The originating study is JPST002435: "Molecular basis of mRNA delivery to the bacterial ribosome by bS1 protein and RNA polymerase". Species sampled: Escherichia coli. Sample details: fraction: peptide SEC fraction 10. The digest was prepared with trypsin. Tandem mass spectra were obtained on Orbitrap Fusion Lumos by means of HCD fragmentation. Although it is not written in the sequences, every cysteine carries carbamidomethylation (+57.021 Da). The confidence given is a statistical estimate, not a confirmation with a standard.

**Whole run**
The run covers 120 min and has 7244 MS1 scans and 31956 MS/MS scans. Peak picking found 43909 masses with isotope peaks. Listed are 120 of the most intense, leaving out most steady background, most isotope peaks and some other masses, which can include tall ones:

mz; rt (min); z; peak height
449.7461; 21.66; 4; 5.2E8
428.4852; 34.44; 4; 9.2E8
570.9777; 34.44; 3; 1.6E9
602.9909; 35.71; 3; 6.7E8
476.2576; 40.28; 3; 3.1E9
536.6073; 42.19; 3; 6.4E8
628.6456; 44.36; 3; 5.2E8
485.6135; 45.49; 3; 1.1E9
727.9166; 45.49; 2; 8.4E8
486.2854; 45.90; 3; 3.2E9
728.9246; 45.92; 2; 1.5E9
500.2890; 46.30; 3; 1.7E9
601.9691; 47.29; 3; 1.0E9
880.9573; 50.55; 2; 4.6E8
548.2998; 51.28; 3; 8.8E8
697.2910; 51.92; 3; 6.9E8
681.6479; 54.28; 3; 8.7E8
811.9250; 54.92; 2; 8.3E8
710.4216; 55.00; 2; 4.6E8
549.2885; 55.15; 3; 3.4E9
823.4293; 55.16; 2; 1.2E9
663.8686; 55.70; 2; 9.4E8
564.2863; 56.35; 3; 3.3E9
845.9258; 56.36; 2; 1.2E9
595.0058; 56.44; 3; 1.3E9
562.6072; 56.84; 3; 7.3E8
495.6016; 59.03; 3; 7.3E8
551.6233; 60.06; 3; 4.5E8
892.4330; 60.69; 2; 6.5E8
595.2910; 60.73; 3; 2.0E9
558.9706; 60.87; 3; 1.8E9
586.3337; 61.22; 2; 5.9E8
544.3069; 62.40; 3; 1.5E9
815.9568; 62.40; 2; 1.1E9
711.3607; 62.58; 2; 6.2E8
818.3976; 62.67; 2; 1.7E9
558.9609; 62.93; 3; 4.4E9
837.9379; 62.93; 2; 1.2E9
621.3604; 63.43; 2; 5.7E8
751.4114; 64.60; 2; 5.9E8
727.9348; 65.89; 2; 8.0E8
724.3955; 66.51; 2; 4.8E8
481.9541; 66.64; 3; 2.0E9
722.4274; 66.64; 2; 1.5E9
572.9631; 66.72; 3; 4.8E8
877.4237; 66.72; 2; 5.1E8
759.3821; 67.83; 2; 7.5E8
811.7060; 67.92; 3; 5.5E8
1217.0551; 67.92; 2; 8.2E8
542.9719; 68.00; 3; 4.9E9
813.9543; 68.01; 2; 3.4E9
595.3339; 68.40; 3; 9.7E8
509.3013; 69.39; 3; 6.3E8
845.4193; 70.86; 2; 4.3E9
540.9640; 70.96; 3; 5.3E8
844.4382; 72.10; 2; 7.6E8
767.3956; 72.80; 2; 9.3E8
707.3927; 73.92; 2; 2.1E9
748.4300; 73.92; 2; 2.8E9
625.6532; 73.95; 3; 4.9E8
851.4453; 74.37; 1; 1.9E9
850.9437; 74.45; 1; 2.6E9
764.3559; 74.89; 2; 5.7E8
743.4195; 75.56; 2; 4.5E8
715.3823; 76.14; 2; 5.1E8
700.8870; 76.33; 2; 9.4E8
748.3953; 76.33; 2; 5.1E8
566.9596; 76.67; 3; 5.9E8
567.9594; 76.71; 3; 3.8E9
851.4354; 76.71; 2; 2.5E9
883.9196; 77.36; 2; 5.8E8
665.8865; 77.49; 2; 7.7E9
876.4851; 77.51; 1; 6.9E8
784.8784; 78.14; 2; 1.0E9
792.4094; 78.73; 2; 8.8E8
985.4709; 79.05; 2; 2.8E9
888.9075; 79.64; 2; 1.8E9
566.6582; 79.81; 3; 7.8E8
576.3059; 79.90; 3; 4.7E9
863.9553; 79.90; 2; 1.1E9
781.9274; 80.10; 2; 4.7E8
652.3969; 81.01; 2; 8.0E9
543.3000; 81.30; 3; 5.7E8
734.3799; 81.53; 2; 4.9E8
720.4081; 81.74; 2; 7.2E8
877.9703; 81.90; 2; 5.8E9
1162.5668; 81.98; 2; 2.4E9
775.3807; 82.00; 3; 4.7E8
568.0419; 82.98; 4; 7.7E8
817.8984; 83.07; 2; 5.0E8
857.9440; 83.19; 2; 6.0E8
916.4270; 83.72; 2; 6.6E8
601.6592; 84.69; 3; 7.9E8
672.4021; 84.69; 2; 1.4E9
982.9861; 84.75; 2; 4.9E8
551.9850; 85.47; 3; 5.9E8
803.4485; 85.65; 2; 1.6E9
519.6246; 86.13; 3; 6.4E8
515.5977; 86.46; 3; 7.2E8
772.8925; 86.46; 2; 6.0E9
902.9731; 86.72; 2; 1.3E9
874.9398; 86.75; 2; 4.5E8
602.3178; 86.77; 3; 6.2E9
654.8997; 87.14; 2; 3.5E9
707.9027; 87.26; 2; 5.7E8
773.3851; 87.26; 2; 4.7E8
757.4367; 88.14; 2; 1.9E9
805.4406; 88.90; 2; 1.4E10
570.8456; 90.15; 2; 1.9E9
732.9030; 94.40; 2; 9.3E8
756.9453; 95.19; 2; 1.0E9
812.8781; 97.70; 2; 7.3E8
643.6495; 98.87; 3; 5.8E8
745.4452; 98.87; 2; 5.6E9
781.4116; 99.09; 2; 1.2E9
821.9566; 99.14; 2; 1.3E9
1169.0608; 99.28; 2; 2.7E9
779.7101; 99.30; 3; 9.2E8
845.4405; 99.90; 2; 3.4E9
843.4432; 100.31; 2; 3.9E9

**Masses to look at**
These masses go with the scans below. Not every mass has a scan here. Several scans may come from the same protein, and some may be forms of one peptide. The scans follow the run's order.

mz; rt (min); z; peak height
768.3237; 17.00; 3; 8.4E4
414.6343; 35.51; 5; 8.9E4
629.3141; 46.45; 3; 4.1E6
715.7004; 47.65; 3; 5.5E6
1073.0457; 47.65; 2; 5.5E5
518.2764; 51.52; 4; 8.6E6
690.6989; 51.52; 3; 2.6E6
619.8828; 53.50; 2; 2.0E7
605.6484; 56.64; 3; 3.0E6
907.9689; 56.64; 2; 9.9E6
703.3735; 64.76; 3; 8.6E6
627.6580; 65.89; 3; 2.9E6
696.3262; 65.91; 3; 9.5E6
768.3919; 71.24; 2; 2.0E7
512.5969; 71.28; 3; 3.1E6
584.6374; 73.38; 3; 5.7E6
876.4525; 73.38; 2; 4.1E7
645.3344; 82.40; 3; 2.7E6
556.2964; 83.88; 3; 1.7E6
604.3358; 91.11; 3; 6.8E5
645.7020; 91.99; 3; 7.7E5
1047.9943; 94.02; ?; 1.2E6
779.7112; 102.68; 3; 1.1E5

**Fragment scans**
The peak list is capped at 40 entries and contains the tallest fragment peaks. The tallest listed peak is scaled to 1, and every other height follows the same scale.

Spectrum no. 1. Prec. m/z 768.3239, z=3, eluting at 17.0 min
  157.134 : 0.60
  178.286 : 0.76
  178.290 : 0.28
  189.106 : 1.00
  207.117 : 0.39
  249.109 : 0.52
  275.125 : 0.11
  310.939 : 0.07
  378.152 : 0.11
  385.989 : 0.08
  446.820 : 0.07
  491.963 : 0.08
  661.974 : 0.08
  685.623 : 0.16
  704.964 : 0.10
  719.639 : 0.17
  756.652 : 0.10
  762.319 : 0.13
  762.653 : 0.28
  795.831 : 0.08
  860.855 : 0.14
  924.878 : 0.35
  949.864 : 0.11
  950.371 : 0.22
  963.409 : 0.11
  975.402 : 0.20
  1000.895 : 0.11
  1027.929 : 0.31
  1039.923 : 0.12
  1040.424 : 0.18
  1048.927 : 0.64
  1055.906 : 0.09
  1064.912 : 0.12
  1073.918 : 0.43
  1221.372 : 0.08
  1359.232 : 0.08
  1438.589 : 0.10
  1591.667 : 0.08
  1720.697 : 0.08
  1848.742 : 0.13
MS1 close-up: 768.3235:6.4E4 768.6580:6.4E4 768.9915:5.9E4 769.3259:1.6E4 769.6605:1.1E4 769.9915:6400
What each peak is: none
Best candidate: unassigned

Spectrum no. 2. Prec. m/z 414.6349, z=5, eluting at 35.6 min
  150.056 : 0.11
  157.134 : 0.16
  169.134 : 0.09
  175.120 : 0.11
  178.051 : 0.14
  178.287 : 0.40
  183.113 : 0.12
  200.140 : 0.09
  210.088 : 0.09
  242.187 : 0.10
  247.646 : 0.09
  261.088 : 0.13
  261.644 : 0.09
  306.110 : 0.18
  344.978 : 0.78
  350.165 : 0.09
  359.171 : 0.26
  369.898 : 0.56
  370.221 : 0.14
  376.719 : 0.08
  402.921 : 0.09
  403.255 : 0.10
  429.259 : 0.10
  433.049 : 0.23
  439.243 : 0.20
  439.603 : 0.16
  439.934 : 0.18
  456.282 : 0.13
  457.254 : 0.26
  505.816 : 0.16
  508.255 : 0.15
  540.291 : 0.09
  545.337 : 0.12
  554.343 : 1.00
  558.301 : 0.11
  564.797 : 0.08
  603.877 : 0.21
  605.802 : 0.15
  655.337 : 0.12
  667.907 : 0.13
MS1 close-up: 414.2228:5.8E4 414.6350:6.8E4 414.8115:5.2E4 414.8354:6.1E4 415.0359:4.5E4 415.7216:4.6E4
What each peak is: none
Best candidate: none found

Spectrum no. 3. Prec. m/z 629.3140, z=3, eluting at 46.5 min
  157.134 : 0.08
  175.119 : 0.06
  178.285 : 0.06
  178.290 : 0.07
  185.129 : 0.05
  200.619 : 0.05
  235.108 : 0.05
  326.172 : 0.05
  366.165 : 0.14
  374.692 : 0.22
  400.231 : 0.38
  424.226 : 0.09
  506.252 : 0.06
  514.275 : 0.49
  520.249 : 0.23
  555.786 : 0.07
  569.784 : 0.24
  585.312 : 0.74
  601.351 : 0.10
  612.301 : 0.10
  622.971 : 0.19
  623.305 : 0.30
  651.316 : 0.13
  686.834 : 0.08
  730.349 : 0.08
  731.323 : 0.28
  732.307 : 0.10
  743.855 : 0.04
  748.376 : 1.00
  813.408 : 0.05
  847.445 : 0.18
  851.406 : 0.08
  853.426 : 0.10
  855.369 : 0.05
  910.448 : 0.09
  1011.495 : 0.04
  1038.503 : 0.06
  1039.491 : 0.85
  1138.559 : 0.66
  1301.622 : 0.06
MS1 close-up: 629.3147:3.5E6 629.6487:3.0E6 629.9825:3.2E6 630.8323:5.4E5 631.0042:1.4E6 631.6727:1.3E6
What each peak is: 175.119: y1; 400.231: y3; 200.619: y3^2; 514.275: y4; 585.312: y5; 748.376: y6; 374.692: y6^2; 847.445: y7; 424.226: y7^2; 851.406: y15^2; 185.129: b2; 853.426: b8; 910.448: b9; 1039.491: b10; 520.249: b10^2; 1138.559: b11; 569.784: b11^2; 1301.622: b12; 651.316: b12^2; 686.834: b13^2; 743.855: b14^2; 157.134: a2; 1011.495: a10; 623.305: p-H2O^3; 235.108: int YA
Best candidate: ALLMHGTEGEVYANPQR
Reliability: firm

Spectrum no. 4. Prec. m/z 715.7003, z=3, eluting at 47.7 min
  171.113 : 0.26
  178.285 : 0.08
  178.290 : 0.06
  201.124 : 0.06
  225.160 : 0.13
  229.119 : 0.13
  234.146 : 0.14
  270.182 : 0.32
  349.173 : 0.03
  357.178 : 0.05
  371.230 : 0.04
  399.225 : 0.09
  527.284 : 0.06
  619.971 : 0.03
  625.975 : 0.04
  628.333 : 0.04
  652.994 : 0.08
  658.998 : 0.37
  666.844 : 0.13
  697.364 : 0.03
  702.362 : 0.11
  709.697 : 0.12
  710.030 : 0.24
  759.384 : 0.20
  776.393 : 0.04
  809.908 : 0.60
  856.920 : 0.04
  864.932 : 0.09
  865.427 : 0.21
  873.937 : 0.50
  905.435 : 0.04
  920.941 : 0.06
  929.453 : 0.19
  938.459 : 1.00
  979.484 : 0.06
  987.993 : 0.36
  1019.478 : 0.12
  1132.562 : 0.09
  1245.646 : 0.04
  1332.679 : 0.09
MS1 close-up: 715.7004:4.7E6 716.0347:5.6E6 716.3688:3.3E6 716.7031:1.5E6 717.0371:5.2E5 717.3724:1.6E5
What each peak is: 234.146: y2; 349.173: y3; 776.393: y7; 905.435: y8; 1019.478: y9; 1132.562: y10; 1245.646: y11; 1332.679: y12; 666.844: y12^2; 702.362: y13^2; 759.384: y14^2; 809.908: y15^2; 873.937: y16^2; 938.459: y17^2; 625.975: y17^3; 987.993: y18^2; 658.998: y18^3; 171.113: b2; 270.182: b3; 399.225: b4; 527.284: b5; 628.333: b6; 864.932: y16-H2O^2; 865.427: y16-NH3^2; 929.453: y17-H2O^2; 979.484: y18-NH3^2; 371.230: a4; 709.697: p-H2O^3; 710.030: p-NH3^3; 201.124: int SL; 229.119: int VE; 357.178: int VEQ
Best candidate: GLVEQTNASLLNENANKDSK
Reliability: firm

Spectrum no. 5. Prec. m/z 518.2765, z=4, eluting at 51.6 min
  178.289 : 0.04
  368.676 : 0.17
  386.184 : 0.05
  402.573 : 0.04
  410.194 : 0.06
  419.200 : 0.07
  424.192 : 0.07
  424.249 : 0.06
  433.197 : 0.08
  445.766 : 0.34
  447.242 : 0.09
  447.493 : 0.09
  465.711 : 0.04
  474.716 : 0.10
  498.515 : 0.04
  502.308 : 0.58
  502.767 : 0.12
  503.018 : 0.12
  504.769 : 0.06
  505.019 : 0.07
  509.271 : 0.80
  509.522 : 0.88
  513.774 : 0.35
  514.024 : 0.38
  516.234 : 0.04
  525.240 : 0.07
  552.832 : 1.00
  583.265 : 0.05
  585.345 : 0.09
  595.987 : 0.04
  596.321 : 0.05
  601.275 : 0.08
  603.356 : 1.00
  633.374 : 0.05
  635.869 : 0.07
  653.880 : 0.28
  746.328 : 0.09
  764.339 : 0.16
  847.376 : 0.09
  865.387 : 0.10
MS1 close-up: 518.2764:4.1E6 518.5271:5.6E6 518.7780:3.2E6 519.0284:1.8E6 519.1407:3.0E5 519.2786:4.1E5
What each peak is: 633.374: y5; 445.766: y7^2; 502.308: y8^2; 552.832: y9^2; 603.356: y10^2; 402.573: y10^3; 653.880: y11^2; 386.184: b3; 601.275: b6; 764.339: b7; 865.387: b8; 433.197: b8^2; 583.265: b6-H2O; 746.328: b7-H2O; 847.376: b8-H2O; 424.192: b8-H2O^2; 474.716: b9-H2O^2; 525.240: b10-H2O^2; 513.774: p-H2O^4; 514.024: p-NH3^4
Best candidate: FTHAGSYTTTITRPTLFR
Reliability: good

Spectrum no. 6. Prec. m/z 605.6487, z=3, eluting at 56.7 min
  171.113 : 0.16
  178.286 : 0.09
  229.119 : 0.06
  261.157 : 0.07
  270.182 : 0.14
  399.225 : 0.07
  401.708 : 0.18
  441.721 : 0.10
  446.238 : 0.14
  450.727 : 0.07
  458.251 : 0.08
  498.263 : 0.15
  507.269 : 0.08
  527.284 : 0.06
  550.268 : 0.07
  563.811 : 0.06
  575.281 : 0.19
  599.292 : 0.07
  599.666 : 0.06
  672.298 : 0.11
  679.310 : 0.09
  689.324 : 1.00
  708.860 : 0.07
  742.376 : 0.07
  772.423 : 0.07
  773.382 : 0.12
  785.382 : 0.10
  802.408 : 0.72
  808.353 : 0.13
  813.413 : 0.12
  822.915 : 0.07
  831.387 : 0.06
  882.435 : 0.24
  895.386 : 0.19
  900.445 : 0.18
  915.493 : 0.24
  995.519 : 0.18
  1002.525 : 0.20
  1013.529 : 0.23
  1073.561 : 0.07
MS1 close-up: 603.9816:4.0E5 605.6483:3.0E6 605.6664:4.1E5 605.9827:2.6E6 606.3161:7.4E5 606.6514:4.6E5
Against scan 4, the neutral mass is about 330.15 Da lighter. The peaks in common include that scan's b2, b3, b4 and b5. Shifted by that mass: that scan's y7 to 446.238 (y4 here), y8 to 575.281 (y5 here), y9 to 689.324 (y6 here), y10 to 802.408 (y7 here), y11 to 915.493 (y8 here).
What each peak is: 261.157: y2; 446.238: y4; 575.281: y5; 689.324: y6; 802.408: y7; 401.708: y7^2; 915.493: y8; 458.251: y8^2; 1002.525: y9; 1073.561: y10; 708.860: y13^2; 773.382: y14^2; 822.915: y15^2; 171.113: b2; 270.182: b3; 399.225: b4; 527.284: b5; 742.376: b7; 813.413: b8; 900.445: b9; 1013.529: b10; 672.298: y6-NH3; 785.382: y7-NH3; 882.435: b9-H2O; 995.519: b10-H2O; 229.119: int VE
Best candidate: GLVEQTNASLLNENANK
Reliability: firm

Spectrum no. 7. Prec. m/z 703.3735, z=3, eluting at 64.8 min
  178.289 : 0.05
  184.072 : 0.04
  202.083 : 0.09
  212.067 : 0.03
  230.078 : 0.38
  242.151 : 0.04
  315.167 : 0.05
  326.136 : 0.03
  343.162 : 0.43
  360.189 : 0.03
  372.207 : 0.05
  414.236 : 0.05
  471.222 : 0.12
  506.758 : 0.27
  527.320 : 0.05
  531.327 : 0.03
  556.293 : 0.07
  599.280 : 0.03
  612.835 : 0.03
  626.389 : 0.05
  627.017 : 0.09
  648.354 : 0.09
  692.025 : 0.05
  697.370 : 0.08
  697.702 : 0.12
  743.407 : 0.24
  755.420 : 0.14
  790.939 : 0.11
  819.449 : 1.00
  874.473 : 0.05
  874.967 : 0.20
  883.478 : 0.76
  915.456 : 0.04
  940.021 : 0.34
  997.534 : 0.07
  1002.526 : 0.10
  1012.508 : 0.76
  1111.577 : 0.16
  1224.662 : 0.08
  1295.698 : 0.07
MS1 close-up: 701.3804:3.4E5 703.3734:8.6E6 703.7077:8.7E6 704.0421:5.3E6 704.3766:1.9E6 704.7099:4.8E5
What each peak is: 531.327: y4; 743.407: y6; 372.207: y6^2; 915.456: y8; 1012.508: y9; 506.758: y9^2; 1111.577: y10; 556.293: y10^2; 1224.662: y11; 612.835: y11^2; 1295.698: y12; 648.354: y12^2; 755.420: y14^2; 790.939: y15^2; 819.449: y16^2; 883.478: y17^2; 940.021: y18^2; 627.017: y18^3; 230.078: b2; 343.162: b3; 471.222: b4; 599.280: b6; 997.534: b10; 874.473: y17-H2O^2; 874.967: y17-NH3^2; 212.067: b2-H2O; 326.136: b3-NH3; 202.083: a2; 315.167: a3; 697.370: p-H2O^3; 697.702: p-NH3^3; 242.151: int LQ
Best candidate: NDLQGATLAIVPGDPDRVEK
Reliability: firm

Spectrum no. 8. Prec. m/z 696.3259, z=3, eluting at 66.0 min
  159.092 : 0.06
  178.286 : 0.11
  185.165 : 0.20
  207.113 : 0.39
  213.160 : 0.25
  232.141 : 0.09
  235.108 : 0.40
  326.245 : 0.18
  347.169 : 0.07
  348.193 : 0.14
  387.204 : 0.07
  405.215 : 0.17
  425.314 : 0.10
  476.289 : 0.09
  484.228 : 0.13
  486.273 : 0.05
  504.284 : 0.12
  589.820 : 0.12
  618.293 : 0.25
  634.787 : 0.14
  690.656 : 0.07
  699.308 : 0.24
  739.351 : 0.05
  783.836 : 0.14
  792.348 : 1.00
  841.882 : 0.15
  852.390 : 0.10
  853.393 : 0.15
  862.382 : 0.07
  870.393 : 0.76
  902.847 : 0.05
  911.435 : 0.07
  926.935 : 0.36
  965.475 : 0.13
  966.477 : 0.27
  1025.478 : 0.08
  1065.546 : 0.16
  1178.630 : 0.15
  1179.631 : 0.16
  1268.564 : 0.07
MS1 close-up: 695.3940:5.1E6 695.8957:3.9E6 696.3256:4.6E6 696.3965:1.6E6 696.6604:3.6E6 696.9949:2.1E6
What each peak is: 232.141: y2; 347.169: y3; 484.228: y4; 911.435: y8; 1025.478: y9; 1268.564: y11; 634.787: y11^2; 699.308: y12^2; 792.348: y13^2; 841.882: y14^2; 870.393: y15^2; 926.935: y16^2; 618.293: y16^3; 235.108: b2; 348.193: b3; 405.215: b4; 504.284: b5; 783.836: y13-NH3^2; 387.204: b4-H2O; 486.273: b5-H2O; 207.113: a2; 476.289: a5; 690.656: p-NH3^3; 159.092: imm(W)
Best candidate: SFLGVWENENGEQIHDGR
Reliability: firm

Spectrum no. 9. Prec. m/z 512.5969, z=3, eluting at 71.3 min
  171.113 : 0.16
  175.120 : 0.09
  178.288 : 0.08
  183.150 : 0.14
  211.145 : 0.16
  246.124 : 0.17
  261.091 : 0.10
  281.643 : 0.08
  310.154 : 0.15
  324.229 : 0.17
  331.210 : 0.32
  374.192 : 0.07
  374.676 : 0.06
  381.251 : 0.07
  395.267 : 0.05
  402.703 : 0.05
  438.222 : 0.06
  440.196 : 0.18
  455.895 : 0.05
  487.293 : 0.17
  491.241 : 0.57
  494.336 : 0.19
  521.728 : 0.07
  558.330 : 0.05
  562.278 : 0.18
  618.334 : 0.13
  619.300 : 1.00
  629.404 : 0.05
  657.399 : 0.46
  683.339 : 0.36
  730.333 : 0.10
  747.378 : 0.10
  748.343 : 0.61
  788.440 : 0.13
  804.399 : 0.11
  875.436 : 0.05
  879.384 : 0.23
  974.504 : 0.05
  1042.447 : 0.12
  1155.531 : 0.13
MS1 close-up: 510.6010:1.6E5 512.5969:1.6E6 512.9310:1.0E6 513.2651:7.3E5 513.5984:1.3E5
What each peak is: 175.120: y1; 331.210: y3; 491.241: y4; 246.124: y4^2; 562.278: y5; 281.643: y5^2; 619.300: y6; 310.154: y6^2; 748.343: y7; 374.676: y7^2; 879.384: y8; 440.196: y8^2; 1042.447: y9; 521.728: y9^2; 1155.531: y10; 683.339: y12^2; 455.895: y12^3; 171.113: b2; 381.251: b4; 494.336: b5; 657.399: b6; 788.440: b7; 974.504: b9; 730.333: y7-H2O; 629.404: a6; 183.150: int PI-CO; 211.145: int PI; 261.091: int ME; 324.229: int PIL; 395.267: int APIL; 487.293: int PILY; 618.334: int PILYM; 747.378: int PILYME
Best candidate: VAPILYMEGACGVR
Reliability: firm

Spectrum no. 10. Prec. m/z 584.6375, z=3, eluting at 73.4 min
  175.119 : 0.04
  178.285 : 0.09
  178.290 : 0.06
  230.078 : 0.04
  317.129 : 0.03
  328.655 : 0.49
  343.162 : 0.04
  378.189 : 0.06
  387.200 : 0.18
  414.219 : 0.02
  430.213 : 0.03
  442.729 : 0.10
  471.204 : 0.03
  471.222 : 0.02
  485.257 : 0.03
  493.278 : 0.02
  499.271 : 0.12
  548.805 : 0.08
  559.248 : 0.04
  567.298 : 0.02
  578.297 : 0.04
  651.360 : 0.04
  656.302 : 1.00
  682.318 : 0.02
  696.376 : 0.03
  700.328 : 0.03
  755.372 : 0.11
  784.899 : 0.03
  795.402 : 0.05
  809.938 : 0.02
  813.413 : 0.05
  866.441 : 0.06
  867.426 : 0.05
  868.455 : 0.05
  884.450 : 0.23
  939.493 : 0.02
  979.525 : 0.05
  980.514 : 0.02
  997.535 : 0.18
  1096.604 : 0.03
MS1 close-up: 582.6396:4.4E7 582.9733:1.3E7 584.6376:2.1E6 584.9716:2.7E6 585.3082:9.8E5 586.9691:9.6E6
Compared with scan 7, the neutral mass is about 356.21 Da lighter. Recurring here: that scan's b2, b3, b4 and b10. Shifted by that mass, divided by the ion's charge: scan 7's y4 to 175.119 (y1 here), y6 to 387.200 (y3 here), y8 to 559.248 (y5 here), y9 to 656.302 (y6 here), y9^2 to 328.655 (y6^2 here).
What each peak is: 175.119: y1; 387.200: y3; 559.248: y5; 656.302: y6; 328.655: y6^2; 755.372: y7; 378.189: y7^2; 868.455: y8; 939.493: y9; 230.078: b2; 343.162: b3; 471.222: b4; 700.328: b7; 813.413: b8; 884.450: b9; 997.535: b10; 1096.604: b11; 696.376: y14-H2O^2; 682.318: b7-H2O; 795.402: b8-H2O; 866.441: b9-H2O; 867.426: b9-NH3; 979.525: b10-H2O; 980.514: b10-NH3
Best candidate: NDLQGATLAIVPGDPDR
Reliability: firm

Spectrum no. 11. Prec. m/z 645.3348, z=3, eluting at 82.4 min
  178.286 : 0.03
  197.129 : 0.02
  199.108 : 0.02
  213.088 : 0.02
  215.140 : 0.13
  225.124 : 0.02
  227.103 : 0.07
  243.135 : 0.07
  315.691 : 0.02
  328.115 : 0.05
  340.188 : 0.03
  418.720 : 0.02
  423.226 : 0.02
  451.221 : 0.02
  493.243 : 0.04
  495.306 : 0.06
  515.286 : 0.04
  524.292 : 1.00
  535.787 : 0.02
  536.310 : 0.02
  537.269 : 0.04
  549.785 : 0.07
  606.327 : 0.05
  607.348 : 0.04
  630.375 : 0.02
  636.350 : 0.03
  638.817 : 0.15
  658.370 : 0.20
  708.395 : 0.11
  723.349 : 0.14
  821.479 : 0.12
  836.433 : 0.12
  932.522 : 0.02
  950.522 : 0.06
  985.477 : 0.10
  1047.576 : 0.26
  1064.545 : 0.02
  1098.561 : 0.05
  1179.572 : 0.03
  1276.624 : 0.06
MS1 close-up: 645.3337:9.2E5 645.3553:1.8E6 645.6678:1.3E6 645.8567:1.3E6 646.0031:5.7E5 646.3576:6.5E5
What each peak is: 423.226: y3; 537.269: y4; 723.349: y5; 836.433: y6; 418.720: y6^2; 1064.545: y8; 1179.572: y9; 1276.624: y10; 638.817: y10^2; 495.306: b5; 658.370: b6; 985.477: b9; 493.243: b9^2; 1098.561: b10; 549.785: b10^2; 606.327: b11^2; 630.375: a6; 328.115: int PDD
Best candidate: GRAPLYPDDILWNFEK
Reliability: firm

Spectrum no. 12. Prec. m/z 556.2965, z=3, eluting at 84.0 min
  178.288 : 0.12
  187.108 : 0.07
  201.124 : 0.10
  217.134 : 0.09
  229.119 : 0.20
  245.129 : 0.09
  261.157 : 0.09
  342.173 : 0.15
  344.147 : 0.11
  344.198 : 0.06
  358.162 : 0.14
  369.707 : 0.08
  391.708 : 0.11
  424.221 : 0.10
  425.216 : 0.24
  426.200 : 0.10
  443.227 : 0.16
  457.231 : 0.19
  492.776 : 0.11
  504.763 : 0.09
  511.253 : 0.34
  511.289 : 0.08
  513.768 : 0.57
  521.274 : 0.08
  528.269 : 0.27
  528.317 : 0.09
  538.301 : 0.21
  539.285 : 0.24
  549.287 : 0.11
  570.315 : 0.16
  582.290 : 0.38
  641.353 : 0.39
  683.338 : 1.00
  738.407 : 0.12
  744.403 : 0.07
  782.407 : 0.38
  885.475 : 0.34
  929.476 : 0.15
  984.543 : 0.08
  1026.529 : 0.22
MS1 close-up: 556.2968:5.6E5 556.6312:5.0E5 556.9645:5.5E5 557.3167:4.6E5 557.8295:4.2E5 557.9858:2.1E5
What each peak is: 261.157: y2; 424.221: y3; 511.253: y4; 582.290: y5; 683.338: y6; 342.173: y6^2; 782.407: y7; 391.708: y7^2; 929.476: y8; 1026.529: y9; 513.768: y9^2; 549.287: y10^2; 229.119: b2; 358.162: b3; 457.231: b4; 570.315: b5; 641.353: b6; 738.407: b7; 885.475: b8; 984.543: b9; 504.763: y9-H2O^2; 201.124: a2; 217.134: int PF-CO; 245.129: int PF; 344.147: int DEV; 344.198: int PFV
Best candidate: IDEVLAPFVTASYNK
Reliability: firm

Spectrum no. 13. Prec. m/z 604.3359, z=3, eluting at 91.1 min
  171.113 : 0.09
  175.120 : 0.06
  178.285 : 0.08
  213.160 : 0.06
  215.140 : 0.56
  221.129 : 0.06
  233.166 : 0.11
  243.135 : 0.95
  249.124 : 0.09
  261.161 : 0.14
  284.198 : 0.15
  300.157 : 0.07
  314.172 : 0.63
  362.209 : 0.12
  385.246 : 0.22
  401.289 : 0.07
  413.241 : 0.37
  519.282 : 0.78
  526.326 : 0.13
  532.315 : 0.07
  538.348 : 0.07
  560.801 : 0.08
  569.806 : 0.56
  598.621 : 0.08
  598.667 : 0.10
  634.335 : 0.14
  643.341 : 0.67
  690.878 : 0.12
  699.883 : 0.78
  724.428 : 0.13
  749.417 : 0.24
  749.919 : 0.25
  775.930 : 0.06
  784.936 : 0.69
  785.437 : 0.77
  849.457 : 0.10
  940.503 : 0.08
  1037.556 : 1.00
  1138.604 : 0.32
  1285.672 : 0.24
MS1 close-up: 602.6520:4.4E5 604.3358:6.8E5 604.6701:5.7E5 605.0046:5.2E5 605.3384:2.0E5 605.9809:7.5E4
What each peak is: 175.120: y1; 401.289: y3; 538.348: y4; 724.428: y5; 940.503: y7; 1037.556: y8; 519.282: y8^2; 1138.604: y9; 569.806: y9^2; 1285.672: y10; 643.341: y10^2; 699.883: y11^2; 749.417: y12^2; 784.936: y13^2; 849.457: y14^2; 243.135: b2; 314.172: b3; 413.241: b4; 526.326: b5; 560.801: y9-H2O^2; 634.335: y10-H2O^2; 690.878: y11-H2O^2; 775.930: y13-H2O^2; 215.140: a2; 385.246: a4; 171.113: int AV; 213.160: int VI; 221.129: int FT-CO; 233.166: int IF-CO; 249.124: int FT; 261.161: int IF; 284.198: int AVI; 300.157: int EAV; 362.209: int IFT; 749.919: y12^2 13C; 785.437: y13^2 13C
Best candidate: LEAVIFTPTDWHLLR
Reliability: firm

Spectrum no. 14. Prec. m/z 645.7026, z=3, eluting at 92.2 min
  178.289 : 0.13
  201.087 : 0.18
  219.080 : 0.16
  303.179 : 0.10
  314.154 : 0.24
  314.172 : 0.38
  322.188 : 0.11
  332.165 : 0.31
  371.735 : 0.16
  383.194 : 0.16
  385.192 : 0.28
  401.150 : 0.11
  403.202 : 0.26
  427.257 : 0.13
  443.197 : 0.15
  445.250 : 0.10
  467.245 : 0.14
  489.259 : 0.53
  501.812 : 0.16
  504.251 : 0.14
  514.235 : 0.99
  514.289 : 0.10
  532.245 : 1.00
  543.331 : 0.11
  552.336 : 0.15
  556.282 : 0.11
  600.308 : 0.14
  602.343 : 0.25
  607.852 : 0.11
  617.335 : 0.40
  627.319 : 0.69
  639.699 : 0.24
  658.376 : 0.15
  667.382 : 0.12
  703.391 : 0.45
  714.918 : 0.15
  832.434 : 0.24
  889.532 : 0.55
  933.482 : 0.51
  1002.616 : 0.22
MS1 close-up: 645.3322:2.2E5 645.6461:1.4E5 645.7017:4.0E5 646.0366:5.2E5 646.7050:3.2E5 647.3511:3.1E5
What each peak is: 303.179: y2; 489.259: y3; 602.343: y4; 703.391: y5; 832.434: y6; 933.482: y7; 467.245: y7^2; 322.188: b3; 371.735: b7^2; 889.532: b8; 1002.616: b9; 501.812: b9^2; 552.336: b10^2; 667.382: b12^2; 543.331: b10-H2O^2; 607.852: b11-H2O^2; 658.376: b12-H2O^2; 714.918: b13-H2O^2; 639.699: p-H2O^3
Best candidate: LAHPIIPFITETIWQR
Reliability: firm

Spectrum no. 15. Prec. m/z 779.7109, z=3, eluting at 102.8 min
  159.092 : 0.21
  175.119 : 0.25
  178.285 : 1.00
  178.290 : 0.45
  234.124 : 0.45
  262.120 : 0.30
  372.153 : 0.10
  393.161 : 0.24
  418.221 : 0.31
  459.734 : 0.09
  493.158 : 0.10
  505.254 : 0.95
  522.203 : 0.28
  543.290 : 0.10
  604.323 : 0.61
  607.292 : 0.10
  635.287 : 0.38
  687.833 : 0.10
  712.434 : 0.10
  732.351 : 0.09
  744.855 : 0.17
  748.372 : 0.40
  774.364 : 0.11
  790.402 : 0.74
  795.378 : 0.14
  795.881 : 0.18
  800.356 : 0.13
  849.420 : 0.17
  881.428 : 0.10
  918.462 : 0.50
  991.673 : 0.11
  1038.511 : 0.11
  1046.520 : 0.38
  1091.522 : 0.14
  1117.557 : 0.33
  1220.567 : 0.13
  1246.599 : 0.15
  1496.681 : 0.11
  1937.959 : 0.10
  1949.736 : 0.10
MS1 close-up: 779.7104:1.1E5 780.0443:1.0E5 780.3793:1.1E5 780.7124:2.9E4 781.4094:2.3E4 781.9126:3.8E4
What each peak is: none
Best candidate: no reliable match

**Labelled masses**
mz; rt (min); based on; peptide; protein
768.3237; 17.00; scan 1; unknown; -
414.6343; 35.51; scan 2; unknown; -
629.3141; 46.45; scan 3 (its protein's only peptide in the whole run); ALLMHGTEGEVYANPQR; ybiB (rests on one peptide)
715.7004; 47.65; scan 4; GLVEQTNASLLNENANKDSK; nrdD
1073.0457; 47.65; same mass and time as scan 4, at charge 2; GLVEQTNASLLNENANKDSK; nrdD
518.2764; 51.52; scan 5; FTHAGSYTTTITRPTLFR; amn
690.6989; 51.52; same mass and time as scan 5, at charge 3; FTHAGSYTTTITRPTLFR; amn
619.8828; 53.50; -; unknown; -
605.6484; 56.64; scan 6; GLVEQTNASLLNENANK; nrdD
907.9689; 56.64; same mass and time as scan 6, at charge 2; GLVEQTNASLLNENANK; nrdD
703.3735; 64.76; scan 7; NDLQGATLAIVPGDPDRVEK; udp
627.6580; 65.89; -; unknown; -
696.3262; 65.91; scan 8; SFLGVWENENGEQIHDGR; nrdD
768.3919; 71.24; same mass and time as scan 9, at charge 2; VAPILYMEGACGVR; nrdD
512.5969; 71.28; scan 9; VAPILYMEGACGVR; nrdD
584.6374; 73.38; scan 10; NDLQGATLAIVPGDPDR; udp
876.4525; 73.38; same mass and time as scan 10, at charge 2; NDLQGATLAIVPGDPDR; udp
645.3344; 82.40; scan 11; GRAPLYPDDILWNFEK; btuE
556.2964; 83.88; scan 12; IDEVLAPFVTASYNK; nrdD
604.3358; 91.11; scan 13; LEAVIFTPTDWHLLR; uspE
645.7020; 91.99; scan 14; LAHPIIPFITETIWQR; valS
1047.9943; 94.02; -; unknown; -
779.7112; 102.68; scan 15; unknown; -

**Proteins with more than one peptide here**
- Scans 4, 6, 8, 9 and 12: 5 peptides of Anaerobic ribonucleoside-triphosphate reductase (nrdD, P28903). These scans cover residues 104-123, 228-242, 386-403 and 456-469 of its 712 residues.
- Scans 7 and 10: 2 peptides of Uridine phosphorylase (udp, P12758). These scans cover residues 14-33 of its 253 residues.